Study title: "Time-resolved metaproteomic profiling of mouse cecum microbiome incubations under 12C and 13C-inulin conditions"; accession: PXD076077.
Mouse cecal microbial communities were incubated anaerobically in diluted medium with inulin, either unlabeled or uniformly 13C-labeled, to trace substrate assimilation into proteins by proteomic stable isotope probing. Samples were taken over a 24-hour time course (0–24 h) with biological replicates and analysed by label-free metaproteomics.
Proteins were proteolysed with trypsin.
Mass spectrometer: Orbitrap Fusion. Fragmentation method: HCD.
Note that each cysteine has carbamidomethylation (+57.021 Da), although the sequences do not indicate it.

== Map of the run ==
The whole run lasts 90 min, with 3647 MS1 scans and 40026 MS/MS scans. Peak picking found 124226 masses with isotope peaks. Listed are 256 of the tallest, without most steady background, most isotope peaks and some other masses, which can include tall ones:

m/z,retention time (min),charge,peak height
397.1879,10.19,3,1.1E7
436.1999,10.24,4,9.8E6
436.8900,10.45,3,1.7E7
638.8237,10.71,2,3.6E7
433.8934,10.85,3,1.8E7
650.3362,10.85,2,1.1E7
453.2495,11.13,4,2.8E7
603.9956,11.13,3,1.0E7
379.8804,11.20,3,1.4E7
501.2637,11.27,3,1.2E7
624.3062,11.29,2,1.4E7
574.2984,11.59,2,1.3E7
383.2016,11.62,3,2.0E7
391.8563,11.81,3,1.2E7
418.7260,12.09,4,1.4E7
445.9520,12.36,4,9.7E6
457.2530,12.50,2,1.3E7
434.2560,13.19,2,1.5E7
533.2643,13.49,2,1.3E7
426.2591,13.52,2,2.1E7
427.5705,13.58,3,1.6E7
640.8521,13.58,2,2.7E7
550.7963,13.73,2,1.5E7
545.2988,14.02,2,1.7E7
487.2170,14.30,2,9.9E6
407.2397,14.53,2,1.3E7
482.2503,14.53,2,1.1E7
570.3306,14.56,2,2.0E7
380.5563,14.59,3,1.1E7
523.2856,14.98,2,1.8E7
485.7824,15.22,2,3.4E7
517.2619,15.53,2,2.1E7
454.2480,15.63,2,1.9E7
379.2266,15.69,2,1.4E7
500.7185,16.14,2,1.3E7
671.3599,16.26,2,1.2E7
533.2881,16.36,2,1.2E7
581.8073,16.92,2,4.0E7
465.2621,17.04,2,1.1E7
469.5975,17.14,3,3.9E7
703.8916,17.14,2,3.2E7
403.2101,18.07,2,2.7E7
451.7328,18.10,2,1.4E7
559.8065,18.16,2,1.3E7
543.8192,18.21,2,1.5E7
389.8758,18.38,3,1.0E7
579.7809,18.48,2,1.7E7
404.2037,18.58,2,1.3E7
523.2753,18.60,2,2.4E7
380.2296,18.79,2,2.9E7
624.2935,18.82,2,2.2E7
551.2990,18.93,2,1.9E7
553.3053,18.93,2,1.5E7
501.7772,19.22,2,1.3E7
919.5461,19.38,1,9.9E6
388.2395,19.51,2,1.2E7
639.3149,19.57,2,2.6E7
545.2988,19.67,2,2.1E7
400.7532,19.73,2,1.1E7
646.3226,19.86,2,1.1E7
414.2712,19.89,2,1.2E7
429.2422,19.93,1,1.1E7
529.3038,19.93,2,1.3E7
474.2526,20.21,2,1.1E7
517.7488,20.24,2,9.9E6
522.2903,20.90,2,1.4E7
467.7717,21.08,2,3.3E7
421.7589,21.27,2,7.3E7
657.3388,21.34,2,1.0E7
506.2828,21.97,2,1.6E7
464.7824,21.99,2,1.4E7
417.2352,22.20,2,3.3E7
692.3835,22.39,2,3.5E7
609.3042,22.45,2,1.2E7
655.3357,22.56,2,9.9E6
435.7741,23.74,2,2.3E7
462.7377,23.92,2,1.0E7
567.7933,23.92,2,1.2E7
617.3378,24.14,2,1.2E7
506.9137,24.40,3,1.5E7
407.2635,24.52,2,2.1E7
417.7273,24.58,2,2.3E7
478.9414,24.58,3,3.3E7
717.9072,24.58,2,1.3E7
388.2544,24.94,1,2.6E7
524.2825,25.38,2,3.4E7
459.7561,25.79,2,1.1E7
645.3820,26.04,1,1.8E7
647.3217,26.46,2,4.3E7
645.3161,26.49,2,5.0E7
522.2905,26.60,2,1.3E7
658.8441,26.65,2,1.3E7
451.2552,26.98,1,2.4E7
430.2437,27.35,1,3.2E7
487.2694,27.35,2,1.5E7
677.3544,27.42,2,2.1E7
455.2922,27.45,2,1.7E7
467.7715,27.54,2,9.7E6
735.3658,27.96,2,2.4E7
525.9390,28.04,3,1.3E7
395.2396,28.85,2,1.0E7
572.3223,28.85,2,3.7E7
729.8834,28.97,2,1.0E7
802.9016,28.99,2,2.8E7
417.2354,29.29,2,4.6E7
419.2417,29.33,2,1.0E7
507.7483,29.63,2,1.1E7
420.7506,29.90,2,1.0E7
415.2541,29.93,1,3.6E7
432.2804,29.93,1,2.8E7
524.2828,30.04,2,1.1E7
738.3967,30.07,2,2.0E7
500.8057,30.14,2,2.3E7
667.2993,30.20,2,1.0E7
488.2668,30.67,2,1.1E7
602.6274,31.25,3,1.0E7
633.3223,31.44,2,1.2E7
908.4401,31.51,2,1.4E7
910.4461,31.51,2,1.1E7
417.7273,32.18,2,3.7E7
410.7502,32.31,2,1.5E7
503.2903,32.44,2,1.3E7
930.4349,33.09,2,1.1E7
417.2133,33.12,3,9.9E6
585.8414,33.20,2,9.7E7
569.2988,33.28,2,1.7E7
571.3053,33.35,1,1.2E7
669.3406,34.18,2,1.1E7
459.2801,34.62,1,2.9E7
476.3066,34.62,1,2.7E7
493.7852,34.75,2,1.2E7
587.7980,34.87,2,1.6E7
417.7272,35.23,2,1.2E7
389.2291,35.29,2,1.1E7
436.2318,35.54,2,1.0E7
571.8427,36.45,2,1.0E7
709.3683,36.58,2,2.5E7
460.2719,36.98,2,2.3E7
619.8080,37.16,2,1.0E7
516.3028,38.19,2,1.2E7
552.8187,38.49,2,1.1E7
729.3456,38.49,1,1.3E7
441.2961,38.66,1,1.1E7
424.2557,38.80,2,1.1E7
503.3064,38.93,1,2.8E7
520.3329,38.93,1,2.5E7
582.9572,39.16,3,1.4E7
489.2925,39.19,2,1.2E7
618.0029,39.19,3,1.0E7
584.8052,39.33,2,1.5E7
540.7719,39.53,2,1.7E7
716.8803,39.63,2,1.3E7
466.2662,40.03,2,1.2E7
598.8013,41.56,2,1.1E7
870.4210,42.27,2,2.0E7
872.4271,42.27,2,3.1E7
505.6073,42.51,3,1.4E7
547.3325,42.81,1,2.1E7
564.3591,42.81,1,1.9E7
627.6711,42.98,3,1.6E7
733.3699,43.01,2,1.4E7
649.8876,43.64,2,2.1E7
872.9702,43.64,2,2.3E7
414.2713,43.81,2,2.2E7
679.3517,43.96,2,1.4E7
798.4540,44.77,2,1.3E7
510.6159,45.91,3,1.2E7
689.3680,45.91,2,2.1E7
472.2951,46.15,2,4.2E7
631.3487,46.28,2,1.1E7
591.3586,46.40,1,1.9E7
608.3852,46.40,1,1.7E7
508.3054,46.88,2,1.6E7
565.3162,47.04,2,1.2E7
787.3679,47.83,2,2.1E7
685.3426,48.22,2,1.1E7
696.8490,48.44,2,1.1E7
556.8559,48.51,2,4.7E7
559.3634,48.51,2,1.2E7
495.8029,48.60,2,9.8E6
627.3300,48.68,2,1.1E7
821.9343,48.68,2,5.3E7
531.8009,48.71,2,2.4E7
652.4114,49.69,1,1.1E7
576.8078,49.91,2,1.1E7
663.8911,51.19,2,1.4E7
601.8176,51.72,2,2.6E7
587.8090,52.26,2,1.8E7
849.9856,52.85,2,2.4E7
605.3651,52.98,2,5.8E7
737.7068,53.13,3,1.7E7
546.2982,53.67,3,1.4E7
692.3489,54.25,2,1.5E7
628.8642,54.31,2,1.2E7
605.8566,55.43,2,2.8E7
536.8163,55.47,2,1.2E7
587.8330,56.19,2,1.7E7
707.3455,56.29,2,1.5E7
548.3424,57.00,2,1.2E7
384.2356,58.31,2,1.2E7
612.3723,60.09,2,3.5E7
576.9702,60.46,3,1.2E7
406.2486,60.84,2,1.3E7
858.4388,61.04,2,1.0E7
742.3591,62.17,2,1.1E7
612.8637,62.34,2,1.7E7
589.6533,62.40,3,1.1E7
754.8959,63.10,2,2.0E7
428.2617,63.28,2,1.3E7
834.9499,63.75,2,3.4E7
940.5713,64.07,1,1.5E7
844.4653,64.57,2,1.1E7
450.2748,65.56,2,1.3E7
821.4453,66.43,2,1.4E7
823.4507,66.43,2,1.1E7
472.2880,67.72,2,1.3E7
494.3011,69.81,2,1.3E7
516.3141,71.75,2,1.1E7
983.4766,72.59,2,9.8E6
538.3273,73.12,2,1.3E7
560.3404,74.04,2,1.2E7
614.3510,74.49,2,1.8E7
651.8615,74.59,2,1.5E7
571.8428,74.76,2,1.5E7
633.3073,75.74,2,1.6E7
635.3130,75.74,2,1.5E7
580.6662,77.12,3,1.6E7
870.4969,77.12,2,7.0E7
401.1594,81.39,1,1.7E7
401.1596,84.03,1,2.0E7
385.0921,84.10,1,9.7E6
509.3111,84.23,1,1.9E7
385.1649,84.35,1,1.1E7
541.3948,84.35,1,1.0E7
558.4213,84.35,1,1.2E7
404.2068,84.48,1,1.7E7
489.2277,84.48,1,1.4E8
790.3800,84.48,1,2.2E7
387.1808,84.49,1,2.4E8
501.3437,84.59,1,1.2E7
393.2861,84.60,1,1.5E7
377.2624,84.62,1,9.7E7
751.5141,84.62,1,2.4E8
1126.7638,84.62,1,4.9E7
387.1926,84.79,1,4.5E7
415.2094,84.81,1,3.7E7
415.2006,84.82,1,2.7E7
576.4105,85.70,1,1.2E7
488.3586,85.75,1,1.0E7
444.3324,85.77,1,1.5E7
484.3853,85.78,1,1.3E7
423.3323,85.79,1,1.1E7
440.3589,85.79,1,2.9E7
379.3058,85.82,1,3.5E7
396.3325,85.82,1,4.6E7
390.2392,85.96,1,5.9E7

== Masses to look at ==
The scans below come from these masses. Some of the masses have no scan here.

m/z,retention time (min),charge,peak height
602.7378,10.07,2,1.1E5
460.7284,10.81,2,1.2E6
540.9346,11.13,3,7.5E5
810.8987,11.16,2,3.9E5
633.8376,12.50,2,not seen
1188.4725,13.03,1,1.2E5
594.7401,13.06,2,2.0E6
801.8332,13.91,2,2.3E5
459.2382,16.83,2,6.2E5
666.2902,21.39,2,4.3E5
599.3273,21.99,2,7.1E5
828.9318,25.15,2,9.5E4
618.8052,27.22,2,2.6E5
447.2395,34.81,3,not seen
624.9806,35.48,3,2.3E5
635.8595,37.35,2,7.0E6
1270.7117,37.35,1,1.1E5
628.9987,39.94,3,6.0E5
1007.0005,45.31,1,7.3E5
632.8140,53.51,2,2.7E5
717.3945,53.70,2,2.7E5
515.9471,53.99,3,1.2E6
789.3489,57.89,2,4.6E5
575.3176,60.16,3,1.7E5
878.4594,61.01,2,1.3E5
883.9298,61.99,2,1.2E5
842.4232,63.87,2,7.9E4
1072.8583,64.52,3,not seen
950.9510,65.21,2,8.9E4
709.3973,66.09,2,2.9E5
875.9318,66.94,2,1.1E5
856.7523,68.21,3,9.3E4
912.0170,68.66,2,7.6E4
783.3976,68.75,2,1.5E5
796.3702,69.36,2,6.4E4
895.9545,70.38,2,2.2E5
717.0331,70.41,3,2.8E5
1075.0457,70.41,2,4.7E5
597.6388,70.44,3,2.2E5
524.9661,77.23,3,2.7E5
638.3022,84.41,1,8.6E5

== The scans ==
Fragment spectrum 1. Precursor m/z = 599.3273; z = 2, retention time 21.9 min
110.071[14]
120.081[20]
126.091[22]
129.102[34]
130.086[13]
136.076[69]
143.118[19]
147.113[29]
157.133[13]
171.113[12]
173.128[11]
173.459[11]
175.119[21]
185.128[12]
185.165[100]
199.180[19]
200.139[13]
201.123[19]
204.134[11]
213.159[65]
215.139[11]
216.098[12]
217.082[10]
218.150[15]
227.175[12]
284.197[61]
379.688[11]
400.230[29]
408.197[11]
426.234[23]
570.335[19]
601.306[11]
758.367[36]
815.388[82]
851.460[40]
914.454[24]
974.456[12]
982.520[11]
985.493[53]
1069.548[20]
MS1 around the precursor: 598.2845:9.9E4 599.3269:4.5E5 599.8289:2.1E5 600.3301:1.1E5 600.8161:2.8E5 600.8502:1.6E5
Best candidate: VIAVGPGGEVDGK [99%]
Peaks accounted for: 185.17 a2; 815.39 y9; 213.16 b2; 284.20 b3; 985.49 y11; 758.37 y8; 129.10 y1-H2O; 147.11 y1; 914.45 y10; 143.12 int. AV-CO; 130.09 y1-NH3; 157.13 int. IA-CO; 185.13 int. IA; 171.11 int. AV; 204.13 y2; 379.69 y8^2; 408.20 y9^2

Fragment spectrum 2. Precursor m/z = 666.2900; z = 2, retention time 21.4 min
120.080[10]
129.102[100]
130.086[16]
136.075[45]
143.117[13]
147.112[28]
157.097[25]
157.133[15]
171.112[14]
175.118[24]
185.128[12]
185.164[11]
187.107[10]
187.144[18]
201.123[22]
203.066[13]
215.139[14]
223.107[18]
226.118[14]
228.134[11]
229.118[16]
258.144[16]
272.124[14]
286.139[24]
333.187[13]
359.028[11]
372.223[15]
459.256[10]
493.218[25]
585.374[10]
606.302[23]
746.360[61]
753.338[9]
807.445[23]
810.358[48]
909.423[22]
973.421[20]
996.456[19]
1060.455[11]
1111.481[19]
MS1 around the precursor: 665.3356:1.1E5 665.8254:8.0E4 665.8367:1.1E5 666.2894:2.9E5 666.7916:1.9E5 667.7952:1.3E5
Best candidate: GVDSYGM(ox)ICSAR [99%]
Peaks accounted for: 129.10 a2; 746.36 y7-CH4SO; 810.36 y7; 136.08 immonium Y; 493.22 y4; 157.10 b2; 175.12 y1; 606.30 y5; 909.42 y8-CH4SO; 973.42 y8; 996.46 y9-CH4SO; 1111.48 y10-CH4SO; 272.12 b3; 203.07 int. DS; 333.19 y3; 1060.46 y9; 753.34 y6

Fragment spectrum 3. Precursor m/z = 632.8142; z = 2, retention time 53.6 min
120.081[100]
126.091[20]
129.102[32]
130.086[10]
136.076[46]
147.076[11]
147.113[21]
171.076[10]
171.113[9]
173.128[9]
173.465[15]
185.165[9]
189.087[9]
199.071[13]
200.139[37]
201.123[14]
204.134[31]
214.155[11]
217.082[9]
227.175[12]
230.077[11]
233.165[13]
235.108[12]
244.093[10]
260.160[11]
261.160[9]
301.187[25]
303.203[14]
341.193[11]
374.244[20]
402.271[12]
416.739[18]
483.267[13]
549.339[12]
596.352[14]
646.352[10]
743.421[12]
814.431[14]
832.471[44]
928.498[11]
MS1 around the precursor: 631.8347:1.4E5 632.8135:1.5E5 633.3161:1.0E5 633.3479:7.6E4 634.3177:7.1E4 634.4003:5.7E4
Best candidate: ESTDPWFVVGK [99%]
Peaks accounted for: 120.08 immonium F; 832.47 y7; 129.10 y1-H2O; 204.13 y2; 147.11 y1; 416.74 y7^2; 303.20 y3; 199.07 b2-H2O; 549.34 y5; 402.27 y4; 130.09 y1-NH3; 189.09 a2; 217.08 b2

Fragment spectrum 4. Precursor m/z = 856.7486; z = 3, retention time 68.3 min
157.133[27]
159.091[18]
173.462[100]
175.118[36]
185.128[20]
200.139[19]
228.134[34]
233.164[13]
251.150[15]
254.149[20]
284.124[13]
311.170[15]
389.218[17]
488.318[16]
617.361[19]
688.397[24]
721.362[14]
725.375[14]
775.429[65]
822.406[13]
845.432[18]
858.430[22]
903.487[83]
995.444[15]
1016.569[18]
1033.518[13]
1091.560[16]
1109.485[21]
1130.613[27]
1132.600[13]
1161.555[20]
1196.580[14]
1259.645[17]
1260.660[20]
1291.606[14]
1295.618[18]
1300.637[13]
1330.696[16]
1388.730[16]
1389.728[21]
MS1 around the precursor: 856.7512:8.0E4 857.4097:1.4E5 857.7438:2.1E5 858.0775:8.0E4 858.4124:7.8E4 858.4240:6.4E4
Best candidate: unknown

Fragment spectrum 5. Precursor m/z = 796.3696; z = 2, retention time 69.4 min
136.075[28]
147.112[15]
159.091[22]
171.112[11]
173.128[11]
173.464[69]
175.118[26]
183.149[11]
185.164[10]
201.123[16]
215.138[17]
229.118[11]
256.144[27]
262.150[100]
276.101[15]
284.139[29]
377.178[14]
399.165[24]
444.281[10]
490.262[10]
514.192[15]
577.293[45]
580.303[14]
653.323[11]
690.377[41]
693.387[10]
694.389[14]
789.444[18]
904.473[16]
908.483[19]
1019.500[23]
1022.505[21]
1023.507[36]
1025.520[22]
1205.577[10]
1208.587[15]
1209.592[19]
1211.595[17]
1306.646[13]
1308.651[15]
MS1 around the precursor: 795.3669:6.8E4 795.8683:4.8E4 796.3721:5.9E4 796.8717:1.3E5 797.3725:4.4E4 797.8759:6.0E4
Best candidate: GDNPWDDVISLDSR isolated at M+3 [99%]
Peaks accounted for: 262.15 y2; 577.29 y5; 690.38 y6; 175.12 y1; 399.17 int. PWD; 1019.50 y9; 159.09 immonium W; 789.44 y7; 904.47 y8; 514.19 int. PWDD; 377.18 y3; 1205.58 y10; 490.26 y4

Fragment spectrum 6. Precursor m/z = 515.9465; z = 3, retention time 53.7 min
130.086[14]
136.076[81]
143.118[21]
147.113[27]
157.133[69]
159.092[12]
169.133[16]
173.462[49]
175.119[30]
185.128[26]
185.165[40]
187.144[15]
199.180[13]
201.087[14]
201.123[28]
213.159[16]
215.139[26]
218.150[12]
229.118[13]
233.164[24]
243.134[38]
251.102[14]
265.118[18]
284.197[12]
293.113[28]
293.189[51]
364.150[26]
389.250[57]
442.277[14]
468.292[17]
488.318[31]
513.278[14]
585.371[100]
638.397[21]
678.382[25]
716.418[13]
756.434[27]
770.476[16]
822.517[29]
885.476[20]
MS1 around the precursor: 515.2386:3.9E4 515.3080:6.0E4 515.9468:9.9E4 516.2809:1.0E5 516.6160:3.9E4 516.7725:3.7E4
Best candidate: ALYEALEGNPVTIR [99%]
Peaks accounted for: 585.37 y5; 136.08 immonium Y; 157.13 a2; 389.25 y3; 293.19 y5^2; 243.13 int. LE; 488.32 y4; 175.12 y1; 293.11 int. YE; 201.12 int. VT; 756.43 y7; 364.15 int. YEA; 215.14 int. TI; 185.13 b2; 885.48 y8; 265.12 int. YE-CO; 187.14 int. TI-CO; 201.09 int. EA

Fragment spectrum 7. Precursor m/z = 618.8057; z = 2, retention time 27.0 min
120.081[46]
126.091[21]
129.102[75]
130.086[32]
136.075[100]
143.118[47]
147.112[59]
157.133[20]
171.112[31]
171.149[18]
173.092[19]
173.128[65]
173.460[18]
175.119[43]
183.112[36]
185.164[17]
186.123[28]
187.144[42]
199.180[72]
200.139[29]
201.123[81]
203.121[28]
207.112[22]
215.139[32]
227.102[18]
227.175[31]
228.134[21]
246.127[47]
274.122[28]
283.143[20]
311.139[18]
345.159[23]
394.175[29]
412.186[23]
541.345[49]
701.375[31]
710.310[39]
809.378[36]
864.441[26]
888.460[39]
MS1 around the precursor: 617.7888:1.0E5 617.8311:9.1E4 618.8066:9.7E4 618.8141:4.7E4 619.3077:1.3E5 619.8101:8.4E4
Best candidate: VGDTYCPIVGR [90%]
Peaks accounted for: 136.08 immonium Y; 129.10 a2; 541.35 y5; 175.12 y1; 701.38 y6; 864.44 y7

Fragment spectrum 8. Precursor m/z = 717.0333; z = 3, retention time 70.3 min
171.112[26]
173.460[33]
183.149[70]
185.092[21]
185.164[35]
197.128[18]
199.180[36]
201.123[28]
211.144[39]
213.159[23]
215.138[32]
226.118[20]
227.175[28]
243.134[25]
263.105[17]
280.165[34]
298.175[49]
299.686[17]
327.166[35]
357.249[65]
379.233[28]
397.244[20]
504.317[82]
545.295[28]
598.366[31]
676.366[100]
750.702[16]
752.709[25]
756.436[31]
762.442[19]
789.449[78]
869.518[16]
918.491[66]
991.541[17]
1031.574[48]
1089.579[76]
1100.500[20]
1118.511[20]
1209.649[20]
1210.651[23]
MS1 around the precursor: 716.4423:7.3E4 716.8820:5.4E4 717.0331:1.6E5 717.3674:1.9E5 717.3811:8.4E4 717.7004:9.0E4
Best candidate: VATGLTADCTQLEIGDFPLK [90%]
Peaks accounted for: 676.37 y6; 504.32 y4; 789.45 y7; 918.49 y8; 357.25 y3; 1031.57 y9; 171.11 b2; 1100.50 b11-H2O; 1118.51 b11

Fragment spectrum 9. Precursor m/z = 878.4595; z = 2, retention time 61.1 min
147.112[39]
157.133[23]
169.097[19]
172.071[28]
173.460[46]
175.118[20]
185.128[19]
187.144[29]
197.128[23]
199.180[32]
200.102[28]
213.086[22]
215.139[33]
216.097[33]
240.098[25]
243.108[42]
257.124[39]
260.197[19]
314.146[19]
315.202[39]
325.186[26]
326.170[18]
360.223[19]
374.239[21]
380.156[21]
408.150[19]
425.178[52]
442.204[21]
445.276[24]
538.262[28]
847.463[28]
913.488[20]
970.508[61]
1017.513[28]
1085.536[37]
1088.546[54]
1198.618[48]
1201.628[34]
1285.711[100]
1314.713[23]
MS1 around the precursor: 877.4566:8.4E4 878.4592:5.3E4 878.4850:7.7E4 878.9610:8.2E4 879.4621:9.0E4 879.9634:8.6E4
Best candidate: GNAQAILDGPWNAANIK isolated at M+3 [95%]
Peaks accounted for: 970.51 y9; 425.18 b5-NH3; 1198.62 y11; 243.11 b3; 147.11 y1; 257.12 int. NAA; 1085.54 y10; 172.07 b2; 538.26 b6-NH3; 445.28 y4; 442.20 b5; 374.24 y3; 913.49 y8; 260.20 y2; 314.15 int. NAQ

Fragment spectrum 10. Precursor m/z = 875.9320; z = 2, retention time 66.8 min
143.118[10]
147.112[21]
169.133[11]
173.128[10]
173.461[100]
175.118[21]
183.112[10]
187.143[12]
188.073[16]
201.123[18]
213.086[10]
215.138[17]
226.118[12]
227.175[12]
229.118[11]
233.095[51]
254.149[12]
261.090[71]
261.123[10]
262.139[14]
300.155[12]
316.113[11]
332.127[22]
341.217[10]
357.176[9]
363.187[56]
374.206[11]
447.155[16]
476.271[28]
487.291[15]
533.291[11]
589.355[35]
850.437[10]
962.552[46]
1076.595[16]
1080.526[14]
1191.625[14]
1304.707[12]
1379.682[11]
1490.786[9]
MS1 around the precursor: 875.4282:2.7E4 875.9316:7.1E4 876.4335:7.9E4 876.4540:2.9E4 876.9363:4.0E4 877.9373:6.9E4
Best candidate: MEADLDNPYILITDK [99%]
Peaks accounted for: 261.09 b2; 363.19 y3; 233.10 a2; 962.55 y8; 589.36 y5; 476.27 y4; 332.13 b3; 147.11 y1; 201.12 int. DL-CO; 215.14 int. IT; 447.16 b4; 1076.60 y9; 487.29 int. PYIL; 262.14 y2; 1191.63 y10; 300.16 int. ADL; 187.14 int. IT-CO; 227.18 int. IL; 1304.71 y11; 229.12 int. DL; 316.11 int. EAD; 374.21 int. PYI; 261.12 int. PY

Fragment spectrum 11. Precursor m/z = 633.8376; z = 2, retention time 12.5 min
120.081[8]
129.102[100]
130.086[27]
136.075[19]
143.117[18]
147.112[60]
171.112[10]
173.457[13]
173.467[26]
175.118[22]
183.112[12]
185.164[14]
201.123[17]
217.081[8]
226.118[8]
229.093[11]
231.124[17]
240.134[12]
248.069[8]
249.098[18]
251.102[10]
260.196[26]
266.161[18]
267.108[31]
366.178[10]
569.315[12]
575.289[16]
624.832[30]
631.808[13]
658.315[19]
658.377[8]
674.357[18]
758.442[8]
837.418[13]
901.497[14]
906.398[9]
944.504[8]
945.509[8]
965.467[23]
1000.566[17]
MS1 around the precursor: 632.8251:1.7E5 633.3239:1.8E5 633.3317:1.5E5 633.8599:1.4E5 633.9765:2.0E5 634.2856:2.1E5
Best candidate: EHVDKPSDVLK [99%]
Peaks accounted for: 129.10 y1-H2O; 147.11 y1; 267.11 b2; 624.83 parent-H2O^2; 130.09 y1-NH3; 260.20 y2; 249.10 b2-H2O; 1000.57 y9; 901.50 y8; 569.32 y10^2; 366.18 b3; 658.38 y6

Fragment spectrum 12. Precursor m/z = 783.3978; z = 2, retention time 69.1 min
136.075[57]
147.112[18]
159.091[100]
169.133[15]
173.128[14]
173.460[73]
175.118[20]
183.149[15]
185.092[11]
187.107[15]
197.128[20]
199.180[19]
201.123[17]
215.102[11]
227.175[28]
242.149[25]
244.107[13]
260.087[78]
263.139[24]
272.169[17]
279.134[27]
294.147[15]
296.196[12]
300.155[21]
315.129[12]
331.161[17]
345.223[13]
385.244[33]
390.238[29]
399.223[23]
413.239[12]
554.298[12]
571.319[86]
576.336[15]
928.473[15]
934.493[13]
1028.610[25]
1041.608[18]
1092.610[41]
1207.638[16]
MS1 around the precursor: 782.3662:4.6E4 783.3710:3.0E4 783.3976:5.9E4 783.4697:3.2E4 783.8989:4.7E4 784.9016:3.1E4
Best candidate: SGDVDPSLLQFIM(ox)K [90%]
Peaks accounted for: 260.09 b3; 1092.61 y9; 1028.61 y9-CH4SO; 147.11 y1; 1207.64 y10; 294.15 y2; 554.30 y4

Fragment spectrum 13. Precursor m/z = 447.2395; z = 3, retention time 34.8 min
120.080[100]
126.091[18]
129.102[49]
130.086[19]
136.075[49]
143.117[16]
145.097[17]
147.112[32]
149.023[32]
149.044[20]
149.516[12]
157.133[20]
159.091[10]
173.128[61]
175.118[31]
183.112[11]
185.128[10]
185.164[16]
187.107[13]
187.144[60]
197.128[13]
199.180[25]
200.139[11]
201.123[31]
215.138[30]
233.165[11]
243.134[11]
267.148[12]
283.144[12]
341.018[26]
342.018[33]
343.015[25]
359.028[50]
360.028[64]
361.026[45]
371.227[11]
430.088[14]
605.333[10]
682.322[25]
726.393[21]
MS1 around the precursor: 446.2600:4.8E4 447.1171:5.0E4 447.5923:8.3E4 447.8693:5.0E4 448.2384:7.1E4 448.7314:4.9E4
Best candidate: no peptide assigned

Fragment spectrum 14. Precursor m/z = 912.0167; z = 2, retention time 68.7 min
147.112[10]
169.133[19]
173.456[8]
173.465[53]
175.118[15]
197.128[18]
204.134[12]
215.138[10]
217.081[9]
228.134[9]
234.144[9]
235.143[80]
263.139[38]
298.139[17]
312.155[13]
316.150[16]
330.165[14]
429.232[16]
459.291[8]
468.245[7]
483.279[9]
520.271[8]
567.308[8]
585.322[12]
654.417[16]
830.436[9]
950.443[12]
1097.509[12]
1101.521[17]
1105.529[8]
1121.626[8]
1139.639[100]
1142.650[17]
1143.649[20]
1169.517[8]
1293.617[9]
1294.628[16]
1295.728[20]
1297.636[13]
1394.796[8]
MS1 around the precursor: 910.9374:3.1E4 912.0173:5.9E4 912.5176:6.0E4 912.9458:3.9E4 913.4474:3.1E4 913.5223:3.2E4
Best candidate: VSELVGVPLVTVSVGPDR [90%]
Peaks accounted for: 1139.64 y11; 1295.73 y13; 298.14 b3-H2O; 429.23 b4; 316.15 b3; 175.12 y1; 330.17 int. SEL; 312.16 int. SEL-H2O; 585.32 b6; 830.44 y8; 1121.63 y11-H2O; 567.31 b6-H2O; 1394.80 y14

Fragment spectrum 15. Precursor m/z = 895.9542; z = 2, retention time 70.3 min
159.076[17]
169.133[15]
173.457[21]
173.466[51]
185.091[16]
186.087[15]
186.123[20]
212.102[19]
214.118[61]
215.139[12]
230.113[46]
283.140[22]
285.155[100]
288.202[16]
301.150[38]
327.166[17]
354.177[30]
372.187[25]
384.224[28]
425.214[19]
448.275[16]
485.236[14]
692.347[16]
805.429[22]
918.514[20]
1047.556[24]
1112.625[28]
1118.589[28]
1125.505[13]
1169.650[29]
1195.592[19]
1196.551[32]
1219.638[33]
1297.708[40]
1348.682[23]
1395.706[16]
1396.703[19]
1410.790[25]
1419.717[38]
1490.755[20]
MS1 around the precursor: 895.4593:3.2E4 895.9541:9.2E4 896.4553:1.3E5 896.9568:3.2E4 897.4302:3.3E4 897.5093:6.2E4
Best candidate: SAAAAAETAELIEDSITK [99%]
Peaks accounted for: 285.16 int. AAAA; 214.12 int. AAA; 230.11 b3; 301.15 b4; 1419.72 y13; 1219.64 y11; 354.18 b5-H2O; 1118.59 y10; 372.19 b5; 1047.56 y9; 1348.68 y12; 283.14 b4-H2O; 805.43 y7; 1490.76 y14; 918.51 y8; 212.10 b3-H2O; 425.21 b6-H2O; 159.08 b2; 692.35 y6; 448.28 y4; 215.14 int. IT

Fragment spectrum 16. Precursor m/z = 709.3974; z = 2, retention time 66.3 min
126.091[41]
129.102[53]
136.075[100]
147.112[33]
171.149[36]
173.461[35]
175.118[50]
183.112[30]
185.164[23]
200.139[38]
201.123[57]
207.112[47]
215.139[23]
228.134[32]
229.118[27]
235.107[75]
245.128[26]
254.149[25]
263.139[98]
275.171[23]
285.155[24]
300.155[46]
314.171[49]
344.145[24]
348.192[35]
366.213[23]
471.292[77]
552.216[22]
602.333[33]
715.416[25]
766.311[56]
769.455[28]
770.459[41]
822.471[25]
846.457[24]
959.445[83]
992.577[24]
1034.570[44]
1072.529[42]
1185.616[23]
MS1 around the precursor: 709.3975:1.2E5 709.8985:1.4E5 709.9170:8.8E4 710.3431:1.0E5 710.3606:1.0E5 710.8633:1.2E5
Best candidate: QVGVPSIVVFMNK [90%]
Peaks accounted for: 129.10 y1-H2O; 1034.57 y9; 200.14 a2; 147.11 y1; 228.13 b2; 285.16 b3; 366.21 b4-H2O

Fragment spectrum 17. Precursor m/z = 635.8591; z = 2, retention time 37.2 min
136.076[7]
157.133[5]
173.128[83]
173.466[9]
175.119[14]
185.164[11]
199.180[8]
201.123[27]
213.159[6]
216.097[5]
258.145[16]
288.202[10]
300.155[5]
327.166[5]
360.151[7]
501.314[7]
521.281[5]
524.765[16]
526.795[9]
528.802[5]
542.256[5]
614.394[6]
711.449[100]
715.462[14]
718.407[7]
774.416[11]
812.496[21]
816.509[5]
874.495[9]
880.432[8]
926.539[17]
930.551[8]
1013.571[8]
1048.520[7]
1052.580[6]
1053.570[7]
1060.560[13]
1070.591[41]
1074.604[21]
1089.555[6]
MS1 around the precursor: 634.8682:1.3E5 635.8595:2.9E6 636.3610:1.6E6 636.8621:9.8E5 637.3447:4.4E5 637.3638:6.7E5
Best candidate: SLGSNTPINVIR [99%]
Peaks accounted for: 711.45 y6; 173.13 a2; 1070.59 y10; 201.12 b2; 812.50 y7; 926.54 y8; 258.15 b3; 175.12 y1; 185.16 int. VI-CO; 288.20 y2; 526.80 y10-H2O^2; 1013.57 y9; 1053.57 y10-NH3; 501.31 y4; 360.15 int. GSNT; 614.39 y5; 213.16 int. VI; 1052.58 y10-H2O; 542.26 b6-H2O; 216.10 int. NT; 327.17 b4-H2O

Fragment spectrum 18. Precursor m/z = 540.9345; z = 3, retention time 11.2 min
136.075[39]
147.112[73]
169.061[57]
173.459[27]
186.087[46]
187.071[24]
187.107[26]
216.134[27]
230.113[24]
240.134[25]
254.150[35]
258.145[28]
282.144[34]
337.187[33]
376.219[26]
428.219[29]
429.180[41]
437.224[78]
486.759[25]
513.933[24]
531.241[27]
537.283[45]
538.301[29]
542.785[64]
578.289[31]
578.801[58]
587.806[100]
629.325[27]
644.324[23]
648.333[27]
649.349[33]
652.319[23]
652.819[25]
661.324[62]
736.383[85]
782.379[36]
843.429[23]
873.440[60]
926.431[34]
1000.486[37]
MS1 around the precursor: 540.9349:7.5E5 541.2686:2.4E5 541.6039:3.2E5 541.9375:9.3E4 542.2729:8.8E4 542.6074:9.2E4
Best candidate: EGLM(ox)TTVHSTTATQK [99%]
Peaks accounted for: 587.81 y11^2; 736.38 y7; 437.22 y8^2; 147.11 y1; 661.32 y12^2; 873.44 y8; 578.80 y11-H2O^2; 169.06 b2-H2O; 537.28 y10^2; 429.18 b4-H2O; 282.14 b3-H2O; 649.35 y6; 428.22 y8-H2O^2; 258.15 y2-NH3; 629.33 y12-CH4SO^2; 376.22 y3; 652.82 y12-H2O^2 13C; 486.76 y9^2; 187.07 b2; 230.11 int. TQ; 652.32 y12-H2O^2

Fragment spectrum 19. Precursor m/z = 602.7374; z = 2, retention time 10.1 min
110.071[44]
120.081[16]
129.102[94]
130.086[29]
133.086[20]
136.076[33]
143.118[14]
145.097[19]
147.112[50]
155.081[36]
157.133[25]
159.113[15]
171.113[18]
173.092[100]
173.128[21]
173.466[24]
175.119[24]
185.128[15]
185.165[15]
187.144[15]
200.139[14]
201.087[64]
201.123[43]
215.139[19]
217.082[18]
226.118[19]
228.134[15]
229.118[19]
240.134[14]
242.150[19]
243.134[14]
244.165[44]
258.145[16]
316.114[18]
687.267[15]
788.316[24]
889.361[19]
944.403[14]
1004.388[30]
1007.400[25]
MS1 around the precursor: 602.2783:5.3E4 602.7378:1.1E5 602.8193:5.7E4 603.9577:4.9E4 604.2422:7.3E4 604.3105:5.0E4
Best candidate: AEDTTDDM(ox)YK [99%]
Peaks accounted for: 173.09 a2; 129.10 y1-H2O; 201.09 b2; 147.11 y1; 136.08 immonium Y; 1004.39 y8; 130.09 y1-NH3; 788.32 y6; 889.36 y7; 316.11 b3; 687.27 y5

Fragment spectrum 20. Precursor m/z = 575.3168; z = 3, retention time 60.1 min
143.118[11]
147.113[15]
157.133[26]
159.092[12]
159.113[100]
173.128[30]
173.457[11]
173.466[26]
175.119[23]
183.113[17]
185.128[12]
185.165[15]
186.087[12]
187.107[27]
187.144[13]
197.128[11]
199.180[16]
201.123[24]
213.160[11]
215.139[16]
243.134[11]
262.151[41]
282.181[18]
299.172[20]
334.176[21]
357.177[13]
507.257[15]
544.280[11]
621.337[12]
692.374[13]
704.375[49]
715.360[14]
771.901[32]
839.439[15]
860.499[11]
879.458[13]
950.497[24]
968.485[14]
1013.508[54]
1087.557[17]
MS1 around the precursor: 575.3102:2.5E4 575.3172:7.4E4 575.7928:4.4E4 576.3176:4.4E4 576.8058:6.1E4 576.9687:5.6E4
Best candidate: VTVLGQIPEADGLFHK [60%]
Peaks accounted for: 1013.51 y9; 704.38 y13-NH3^2; 173.13 a2; 201.12 b2; 299.17 int. LGQ; 282.18 b3-H2O; 183.11 b2-H2O; 147.11 y1; 507.26 y9^2; 357.18 int. ADGL

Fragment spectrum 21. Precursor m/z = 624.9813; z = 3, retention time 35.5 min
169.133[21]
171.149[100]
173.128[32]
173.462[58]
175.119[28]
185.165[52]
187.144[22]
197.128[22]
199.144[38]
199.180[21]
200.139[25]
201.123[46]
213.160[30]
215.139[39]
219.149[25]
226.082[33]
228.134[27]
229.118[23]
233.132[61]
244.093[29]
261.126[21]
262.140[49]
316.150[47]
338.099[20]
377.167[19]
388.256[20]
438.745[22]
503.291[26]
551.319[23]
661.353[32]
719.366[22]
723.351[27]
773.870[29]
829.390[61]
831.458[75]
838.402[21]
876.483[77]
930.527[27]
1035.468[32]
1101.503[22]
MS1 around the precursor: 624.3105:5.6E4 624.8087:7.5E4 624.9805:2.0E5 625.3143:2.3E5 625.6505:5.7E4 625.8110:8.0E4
Best candidate: VVQGGAIFHQSCLVDDK [90%]
Peaks accounted for: 171.15 a2; 829.39 y15-NH3^2; 262.14 y2; 199.14 b2; 773.87 y14^2; 1101.50 y9; 377.17 y3

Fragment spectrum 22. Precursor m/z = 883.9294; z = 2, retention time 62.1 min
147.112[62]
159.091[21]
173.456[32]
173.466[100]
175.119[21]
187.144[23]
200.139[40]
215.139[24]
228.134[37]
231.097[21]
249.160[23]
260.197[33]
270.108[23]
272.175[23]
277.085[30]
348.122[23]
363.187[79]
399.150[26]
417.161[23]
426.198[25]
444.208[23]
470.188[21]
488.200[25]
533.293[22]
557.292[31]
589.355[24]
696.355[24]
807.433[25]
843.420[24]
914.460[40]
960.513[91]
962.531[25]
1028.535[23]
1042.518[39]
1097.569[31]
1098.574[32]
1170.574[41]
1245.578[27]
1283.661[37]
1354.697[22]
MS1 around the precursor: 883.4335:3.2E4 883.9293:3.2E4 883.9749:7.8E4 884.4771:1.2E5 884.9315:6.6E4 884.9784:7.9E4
Against scan 10, this peptide measures about 15.99 Da heavier. Recurring here: that scan's y1, y3 and y5. Shifted by that mass: that scan's b2 to 277.09, b3 to 348.12.
Best candidate: M(ox)EADLDNPYILITDK [90%]
Peaks accounted for: 363.19 y3; 147.11 y1; 277.09 b2; 399.15 b4-CH4SO; 589.36 y5; 348.12 b3
Likely interfering peptide: NLDTLLHPQFDAAALK [z=2] - 228.13 b2; 260.20 y2; 444.21 b4; 557.29 b5; 807.43 b7; 960.51 y9; 1097.57 y10

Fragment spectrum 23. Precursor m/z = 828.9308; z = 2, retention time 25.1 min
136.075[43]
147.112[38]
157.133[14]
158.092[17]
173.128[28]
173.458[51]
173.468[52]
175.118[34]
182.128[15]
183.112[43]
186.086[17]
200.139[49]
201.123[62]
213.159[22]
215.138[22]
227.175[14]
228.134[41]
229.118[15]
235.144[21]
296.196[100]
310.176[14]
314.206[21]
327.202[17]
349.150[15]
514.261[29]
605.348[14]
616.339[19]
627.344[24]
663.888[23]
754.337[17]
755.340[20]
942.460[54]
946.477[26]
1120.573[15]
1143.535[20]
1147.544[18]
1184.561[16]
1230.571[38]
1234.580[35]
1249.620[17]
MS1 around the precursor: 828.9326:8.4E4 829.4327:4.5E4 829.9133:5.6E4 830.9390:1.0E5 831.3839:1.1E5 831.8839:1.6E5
Best candidate: VTIISSNPNDQNNIK [99%]
Peaks accounted for: 296.20 b3-H2O; 201.12 b2; 942.46 y8; 183.11 b2-H2O; 1230.57 y11; 147.11 y1; 173.13 a2; 314.21 b3; 1143.54 y10; 616.34 y5

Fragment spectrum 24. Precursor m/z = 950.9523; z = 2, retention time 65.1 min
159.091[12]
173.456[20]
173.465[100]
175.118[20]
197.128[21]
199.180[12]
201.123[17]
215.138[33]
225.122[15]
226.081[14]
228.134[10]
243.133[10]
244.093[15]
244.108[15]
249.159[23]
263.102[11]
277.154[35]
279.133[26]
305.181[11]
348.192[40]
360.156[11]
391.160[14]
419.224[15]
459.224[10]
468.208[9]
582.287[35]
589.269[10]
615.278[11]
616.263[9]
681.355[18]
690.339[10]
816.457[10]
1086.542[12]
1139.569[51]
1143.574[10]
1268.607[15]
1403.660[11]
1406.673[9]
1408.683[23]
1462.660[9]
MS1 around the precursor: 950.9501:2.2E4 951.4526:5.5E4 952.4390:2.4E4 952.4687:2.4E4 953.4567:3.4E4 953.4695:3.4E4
Best candidate: ELENFEPDFVVYNASK [90%]
Peaks accounted for: 1139.57 y10; 582.29 y5; 215.14 a2; 681.36 y6; 419.22 y4; 1268.61 y11; 225.12 b2-H2O; 391.16 int. ENF; 615.28 b5-H2O; 360.16 int. PDF; 305.18 y3; 459.22 int. PDFV; 243.13 b2; 468.21 b4-H2O; 616.26 b5-NH3

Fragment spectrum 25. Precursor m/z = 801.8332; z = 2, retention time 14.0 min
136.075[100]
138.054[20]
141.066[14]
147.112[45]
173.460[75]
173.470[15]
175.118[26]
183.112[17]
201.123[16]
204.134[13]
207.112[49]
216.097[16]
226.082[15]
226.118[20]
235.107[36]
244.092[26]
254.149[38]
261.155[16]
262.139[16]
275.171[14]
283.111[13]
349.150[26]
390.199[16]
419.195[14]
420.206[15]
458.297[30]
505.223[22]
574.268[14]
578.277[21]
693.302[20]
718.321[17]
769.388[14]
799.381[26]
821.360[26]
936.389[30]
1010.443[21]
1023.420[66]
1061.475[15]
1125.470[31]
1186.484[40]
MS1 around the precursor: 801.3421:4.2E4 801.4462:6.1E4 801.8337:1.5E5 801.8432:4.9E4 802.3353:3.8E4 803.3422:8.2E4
Best candidate: YANEN(deam)GLM(ox)DGTSADK [99%]
Peaks accounted for: 136.08 immonium Y; 207.11 a2; 147.11 y1; 235.11 b2; 1125.47 y11; 936.39 y9-NH3; 349.15 b3; 1010.44 y10; 578.28 y6; 693.30 y7; 262.14 y2; 1061.48 y11-CH4SO; 420.21 y4

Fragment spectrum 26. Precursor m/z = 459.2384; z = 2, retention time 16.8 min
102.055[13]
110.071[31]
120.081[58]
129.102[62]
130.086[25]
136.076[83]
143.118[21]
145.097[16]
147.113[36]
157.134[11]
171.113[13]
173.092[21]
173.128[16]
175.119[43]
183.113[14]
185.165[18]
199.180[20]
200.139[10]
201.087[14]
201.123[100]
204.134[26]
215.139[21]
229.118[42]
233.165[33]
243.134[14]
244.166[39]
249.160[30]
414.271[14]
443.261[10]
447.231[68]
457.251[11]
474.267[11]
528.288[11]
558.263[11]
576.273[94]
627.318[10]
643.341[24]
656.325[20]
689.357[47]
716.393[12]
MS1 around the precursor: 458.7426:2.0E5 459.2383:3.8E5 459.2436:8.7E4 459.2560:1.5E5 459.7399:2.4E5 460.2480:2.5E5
Best candidate: DLIEGAGSR [98%]
Peaks accounted for: 201.12 a2; 576.27 y6; 447.23 y5; 689.36 y7; 175.12 y1; 229.12 b2; 656.33 b7; 102.06 immonium E; 558.26 y6-H2O

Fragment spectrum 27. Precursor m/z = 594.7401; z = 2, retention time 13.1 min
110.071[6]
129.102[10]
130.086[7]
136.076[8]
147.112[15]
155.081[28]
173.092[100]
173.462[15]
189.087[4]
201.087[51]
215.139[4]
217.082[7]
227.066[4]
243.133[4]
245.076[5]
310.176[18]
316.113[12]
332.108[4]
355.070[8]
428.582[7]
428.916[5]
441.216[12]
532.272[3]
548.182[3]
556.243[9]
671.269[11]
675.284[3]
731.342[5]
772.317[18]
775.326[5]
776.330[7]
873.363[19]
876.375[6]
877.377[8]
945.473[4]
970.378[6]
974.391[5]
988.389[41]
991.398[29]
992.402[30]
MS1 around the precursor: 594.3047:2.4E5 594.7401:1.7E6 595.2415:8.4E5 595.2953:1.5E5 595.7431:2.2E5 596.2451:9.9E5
Compared with scan 19, this peptide measures about 15.99 Da lighter. Recurring here: that scan's b2, b3 and y1. Moved by the same mass: scan 19's y5 to 671.27, y6 to 772.32, y7 to 873.36, y8 to 988.39.
Best candidate: AEDTTDDMYK [99%]
Peaks accounted for: 173.09 a2; 201.09 b2; 988.39 y8; 873.36 y7; 310.18 y2; 772.32 y6; 147.11 y1; 316.11 b3; 441.22 y3; 671.27 y5; 129.10 y1-H2O; 556.24 y4; 136.08 immonium Y; 217.08 int. DT; 130.09 y1-NH3; 970.38 y8-H2O; 245.08 int. ED; 227.07 int. ED-H2O; 332.11 int. TDD; 189.09 int. DT-CO

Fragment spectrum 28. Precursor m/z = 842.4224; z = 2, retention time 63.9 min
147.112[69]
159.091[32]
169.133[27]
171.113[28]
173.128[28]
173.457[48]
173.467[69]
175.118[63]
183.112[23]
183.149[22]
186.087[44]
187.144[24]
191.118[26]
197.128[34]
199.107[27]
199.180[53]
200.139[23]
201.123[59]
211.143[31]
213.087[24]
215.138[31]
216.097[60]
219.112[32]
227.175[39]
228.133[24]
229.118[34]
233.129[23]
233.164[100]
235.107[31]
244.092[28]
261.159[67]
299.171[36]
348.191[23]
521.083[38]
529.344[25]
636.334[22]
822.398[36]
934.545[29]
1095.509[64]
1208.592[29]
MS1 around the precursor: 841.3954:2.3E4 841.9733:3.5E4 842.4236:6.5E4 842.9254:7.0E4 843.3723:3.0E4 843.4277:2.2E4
Best candidate: FLSQICLADQDFVK [99%]
Peaks accounted for: 233.16 a2; 147.11 y1; 261.16 b2; 1095.51 y9; 822.40 y7; 1208.59 y10; 348.19 b3; 636.33 y5

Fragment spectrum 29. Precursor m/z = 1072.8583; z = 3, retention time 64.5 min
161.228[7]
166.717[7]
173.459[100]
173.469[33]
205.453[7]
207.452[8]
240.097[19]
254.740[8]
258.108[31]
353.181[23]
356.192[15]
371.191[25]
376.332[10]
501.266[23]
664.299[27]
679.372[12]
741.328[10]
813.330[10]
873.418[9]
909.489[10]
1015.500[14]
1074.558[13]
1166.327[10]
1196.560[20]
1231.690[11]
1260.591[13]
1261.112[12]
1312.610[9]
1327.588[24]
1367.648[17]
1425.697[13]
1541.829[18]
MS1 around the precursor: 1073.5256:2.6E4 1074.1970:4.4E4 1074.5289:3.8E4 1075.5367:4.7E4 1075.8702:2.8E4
Best candidate: EQLLNVQGLILSGGHDVDPHNYGEEPEQK isolated at M+1 [60%]
Peaks accounted for: 258.11 b2; 664.30 y11^2; 371.19 b3; 1327.59 y11; 353.18 b3-H2O; 501.27 y4; 240.10 b2-H2O; 1541.83 b15-H2O; 679.37 b6-H2O

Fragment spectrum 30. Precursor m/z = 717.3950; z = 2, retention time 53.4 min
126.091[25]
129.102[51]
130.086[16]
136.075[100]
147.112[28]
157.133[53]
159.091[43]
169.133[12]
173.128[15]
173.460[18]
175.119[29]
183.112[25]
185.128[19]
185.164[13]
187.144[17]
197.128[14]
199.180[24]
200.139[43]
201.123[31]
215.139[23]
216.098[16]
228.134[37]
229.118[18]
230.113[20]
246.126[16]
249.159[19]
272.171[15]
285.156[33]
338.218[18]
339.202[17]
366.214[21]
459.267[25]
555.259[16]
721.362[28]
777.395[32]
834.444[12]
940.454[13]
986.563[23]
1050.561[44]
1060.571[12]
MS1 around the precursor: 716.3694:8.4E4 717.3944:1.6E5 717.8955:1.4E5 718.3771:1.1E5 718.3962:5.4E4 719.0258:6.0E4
Against scan 16, this peptide measures about 16.00 Da heavier. Shared peaks include that scan's b2, b3 and y1. Moved by the same mass: that scan's y9 to 1050.56.
Best candidate: QVGVPSIVVFM(ox)NK [90%]
Peaks accounted for: 129.10 y1-H2O; 1050.56 y9; 200.14 a2; 228.13 b2; 285.16 b3; 147.11 y1; 986.56 y9-CH4SO; 366.21 b4-H2O; 555.26 y4; 130.09 y1-NH3

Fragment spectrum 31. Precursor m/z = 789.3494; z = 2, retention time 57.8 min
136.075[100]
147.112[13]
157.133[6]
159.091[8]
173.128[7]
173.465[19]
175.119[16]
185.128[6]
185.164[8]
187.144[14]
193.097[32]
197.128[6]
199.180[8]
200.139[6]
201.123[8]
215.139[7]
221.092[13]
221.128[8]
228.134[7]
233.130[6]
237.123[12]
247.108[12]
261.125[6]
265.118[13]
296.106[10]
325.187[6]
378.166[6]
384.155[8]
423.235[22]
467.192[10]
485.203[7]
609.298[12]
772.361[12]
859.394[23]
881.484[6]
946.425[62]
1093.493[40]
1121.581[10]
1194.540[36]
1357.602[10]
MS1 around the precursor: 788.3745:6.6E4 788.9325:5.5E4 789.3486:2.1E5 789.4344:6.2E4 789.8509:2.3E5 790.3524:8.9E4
Best candidate: GYYTFSSYADTFR [99%]
Peaks accounted for: 136.08 immonium Y; 946.43 y8; 1093.49 y9; 1194.54 y10; 193.10 a2; 859.39 y7; 423.24 y3; 175.12 y1; 265.12 int. YT; 221.09 b2; 237.12 int. YT-CO; 772.36 y6; 247.11 int. YT-H2O; 609.30 y5; 1357.60 y11; 467.19 b4-H2O; 384.16 b3; 485.20 b4

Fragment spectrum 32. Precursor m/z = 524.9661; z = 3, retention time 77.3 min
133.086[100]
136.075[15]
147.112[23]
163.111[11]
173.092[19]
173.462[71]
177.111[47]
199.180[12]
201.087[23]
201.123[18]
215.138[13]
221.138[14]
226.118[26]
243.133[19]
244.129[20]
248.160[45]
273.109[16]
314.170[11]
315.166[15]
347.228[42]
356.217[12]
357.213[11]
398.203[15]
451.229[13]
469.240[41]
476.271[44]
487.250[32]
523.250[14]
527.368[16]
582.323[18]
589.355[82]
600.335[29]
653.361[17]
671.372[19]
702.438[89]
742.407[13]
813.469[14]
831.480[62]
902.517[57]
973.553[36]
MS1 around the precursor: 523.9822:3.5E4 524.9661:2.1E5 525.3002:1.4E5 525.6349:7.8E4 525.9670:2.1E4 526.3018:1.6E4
Best candidate: unidentified

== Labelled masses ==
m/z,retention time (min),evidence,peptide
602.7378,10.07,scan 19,AEDTTDDM(ox)YK
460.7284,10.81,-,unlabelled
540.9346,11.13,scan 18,EGLM(ox)TTVHSTTATQK
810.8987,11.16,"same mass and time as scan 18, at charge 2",EGLM(ox)TTVHSTTATQK
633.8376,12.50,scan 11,EHVDKPSDVLK
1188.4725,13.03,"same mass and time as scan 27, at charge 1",AEDTTDDMYK
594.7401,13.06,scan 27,AEDTTDDMYK
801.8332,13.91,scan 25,YANEN(deam)GLM(ox)DGTSADK
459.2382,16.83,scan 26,DLIEGAGSR
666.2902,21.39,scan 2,GVDSYGM(ox)ICSAR
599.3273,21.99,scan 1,VIAVGPGGEVDGK
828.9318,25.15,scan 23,VTIISSNPNDQNNIK
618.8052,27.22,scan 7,VGDTYCPIVGR
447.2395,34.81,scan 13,unlabelled
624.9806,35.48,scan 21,VVQGGAIFHQSCLVDDK
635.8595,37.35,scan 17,SLGSNTPINVIR
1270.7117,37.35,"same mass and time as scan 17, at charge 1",SLGSNTPINVIR
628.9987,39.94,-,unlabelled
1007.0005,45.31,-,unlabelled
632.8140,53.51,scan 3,ESTDPWFVVGK
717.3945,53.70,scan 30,QVGVPSIVVFM(ox)NK
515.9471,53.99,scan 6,ALYEALEGNPVTIR
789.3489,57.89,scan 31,GYYTFSSYADTFR
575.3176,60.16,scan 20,VTVLGQIPEADGLFHK (uncertain)
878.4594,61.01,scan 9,GNAQAILDGPWNAANIK isolated at M+3
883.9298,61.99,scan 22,M(ox)EADLDNPYILITDK
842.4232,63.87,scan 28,FLSQICLADQDFVK
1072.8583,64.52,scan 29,EQLLNVQGLILSGGHDVDPHNYGEEPEQK isolated at M+1 (uncertain)
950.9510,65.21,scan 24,ELENFEPDFVVYNASK
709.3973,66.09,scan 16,QVGVPSIVVFMNK
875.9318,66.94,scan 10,MEADLDNPYILITDK
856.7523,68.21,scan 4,unlabelled
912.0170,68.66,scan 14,VSELVGVPLVTVSVGPDR
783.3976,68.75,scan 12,SGDVDPSLLQFIM(ox)K
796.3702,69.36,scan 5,GDNPWDDVISLDSR isolated at M+3
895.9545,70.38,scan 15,SAAAAAETAELIEDSITK
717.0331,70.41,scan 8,VATGLTADCTQLEIGDFPLK
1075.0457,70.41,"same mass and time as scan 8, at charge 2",VATGLTADCTQLEIGDFPLK
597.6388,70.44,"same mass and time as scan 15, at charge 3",SAAAAAETAELIEDSITK
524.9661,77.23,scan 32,unlabelled
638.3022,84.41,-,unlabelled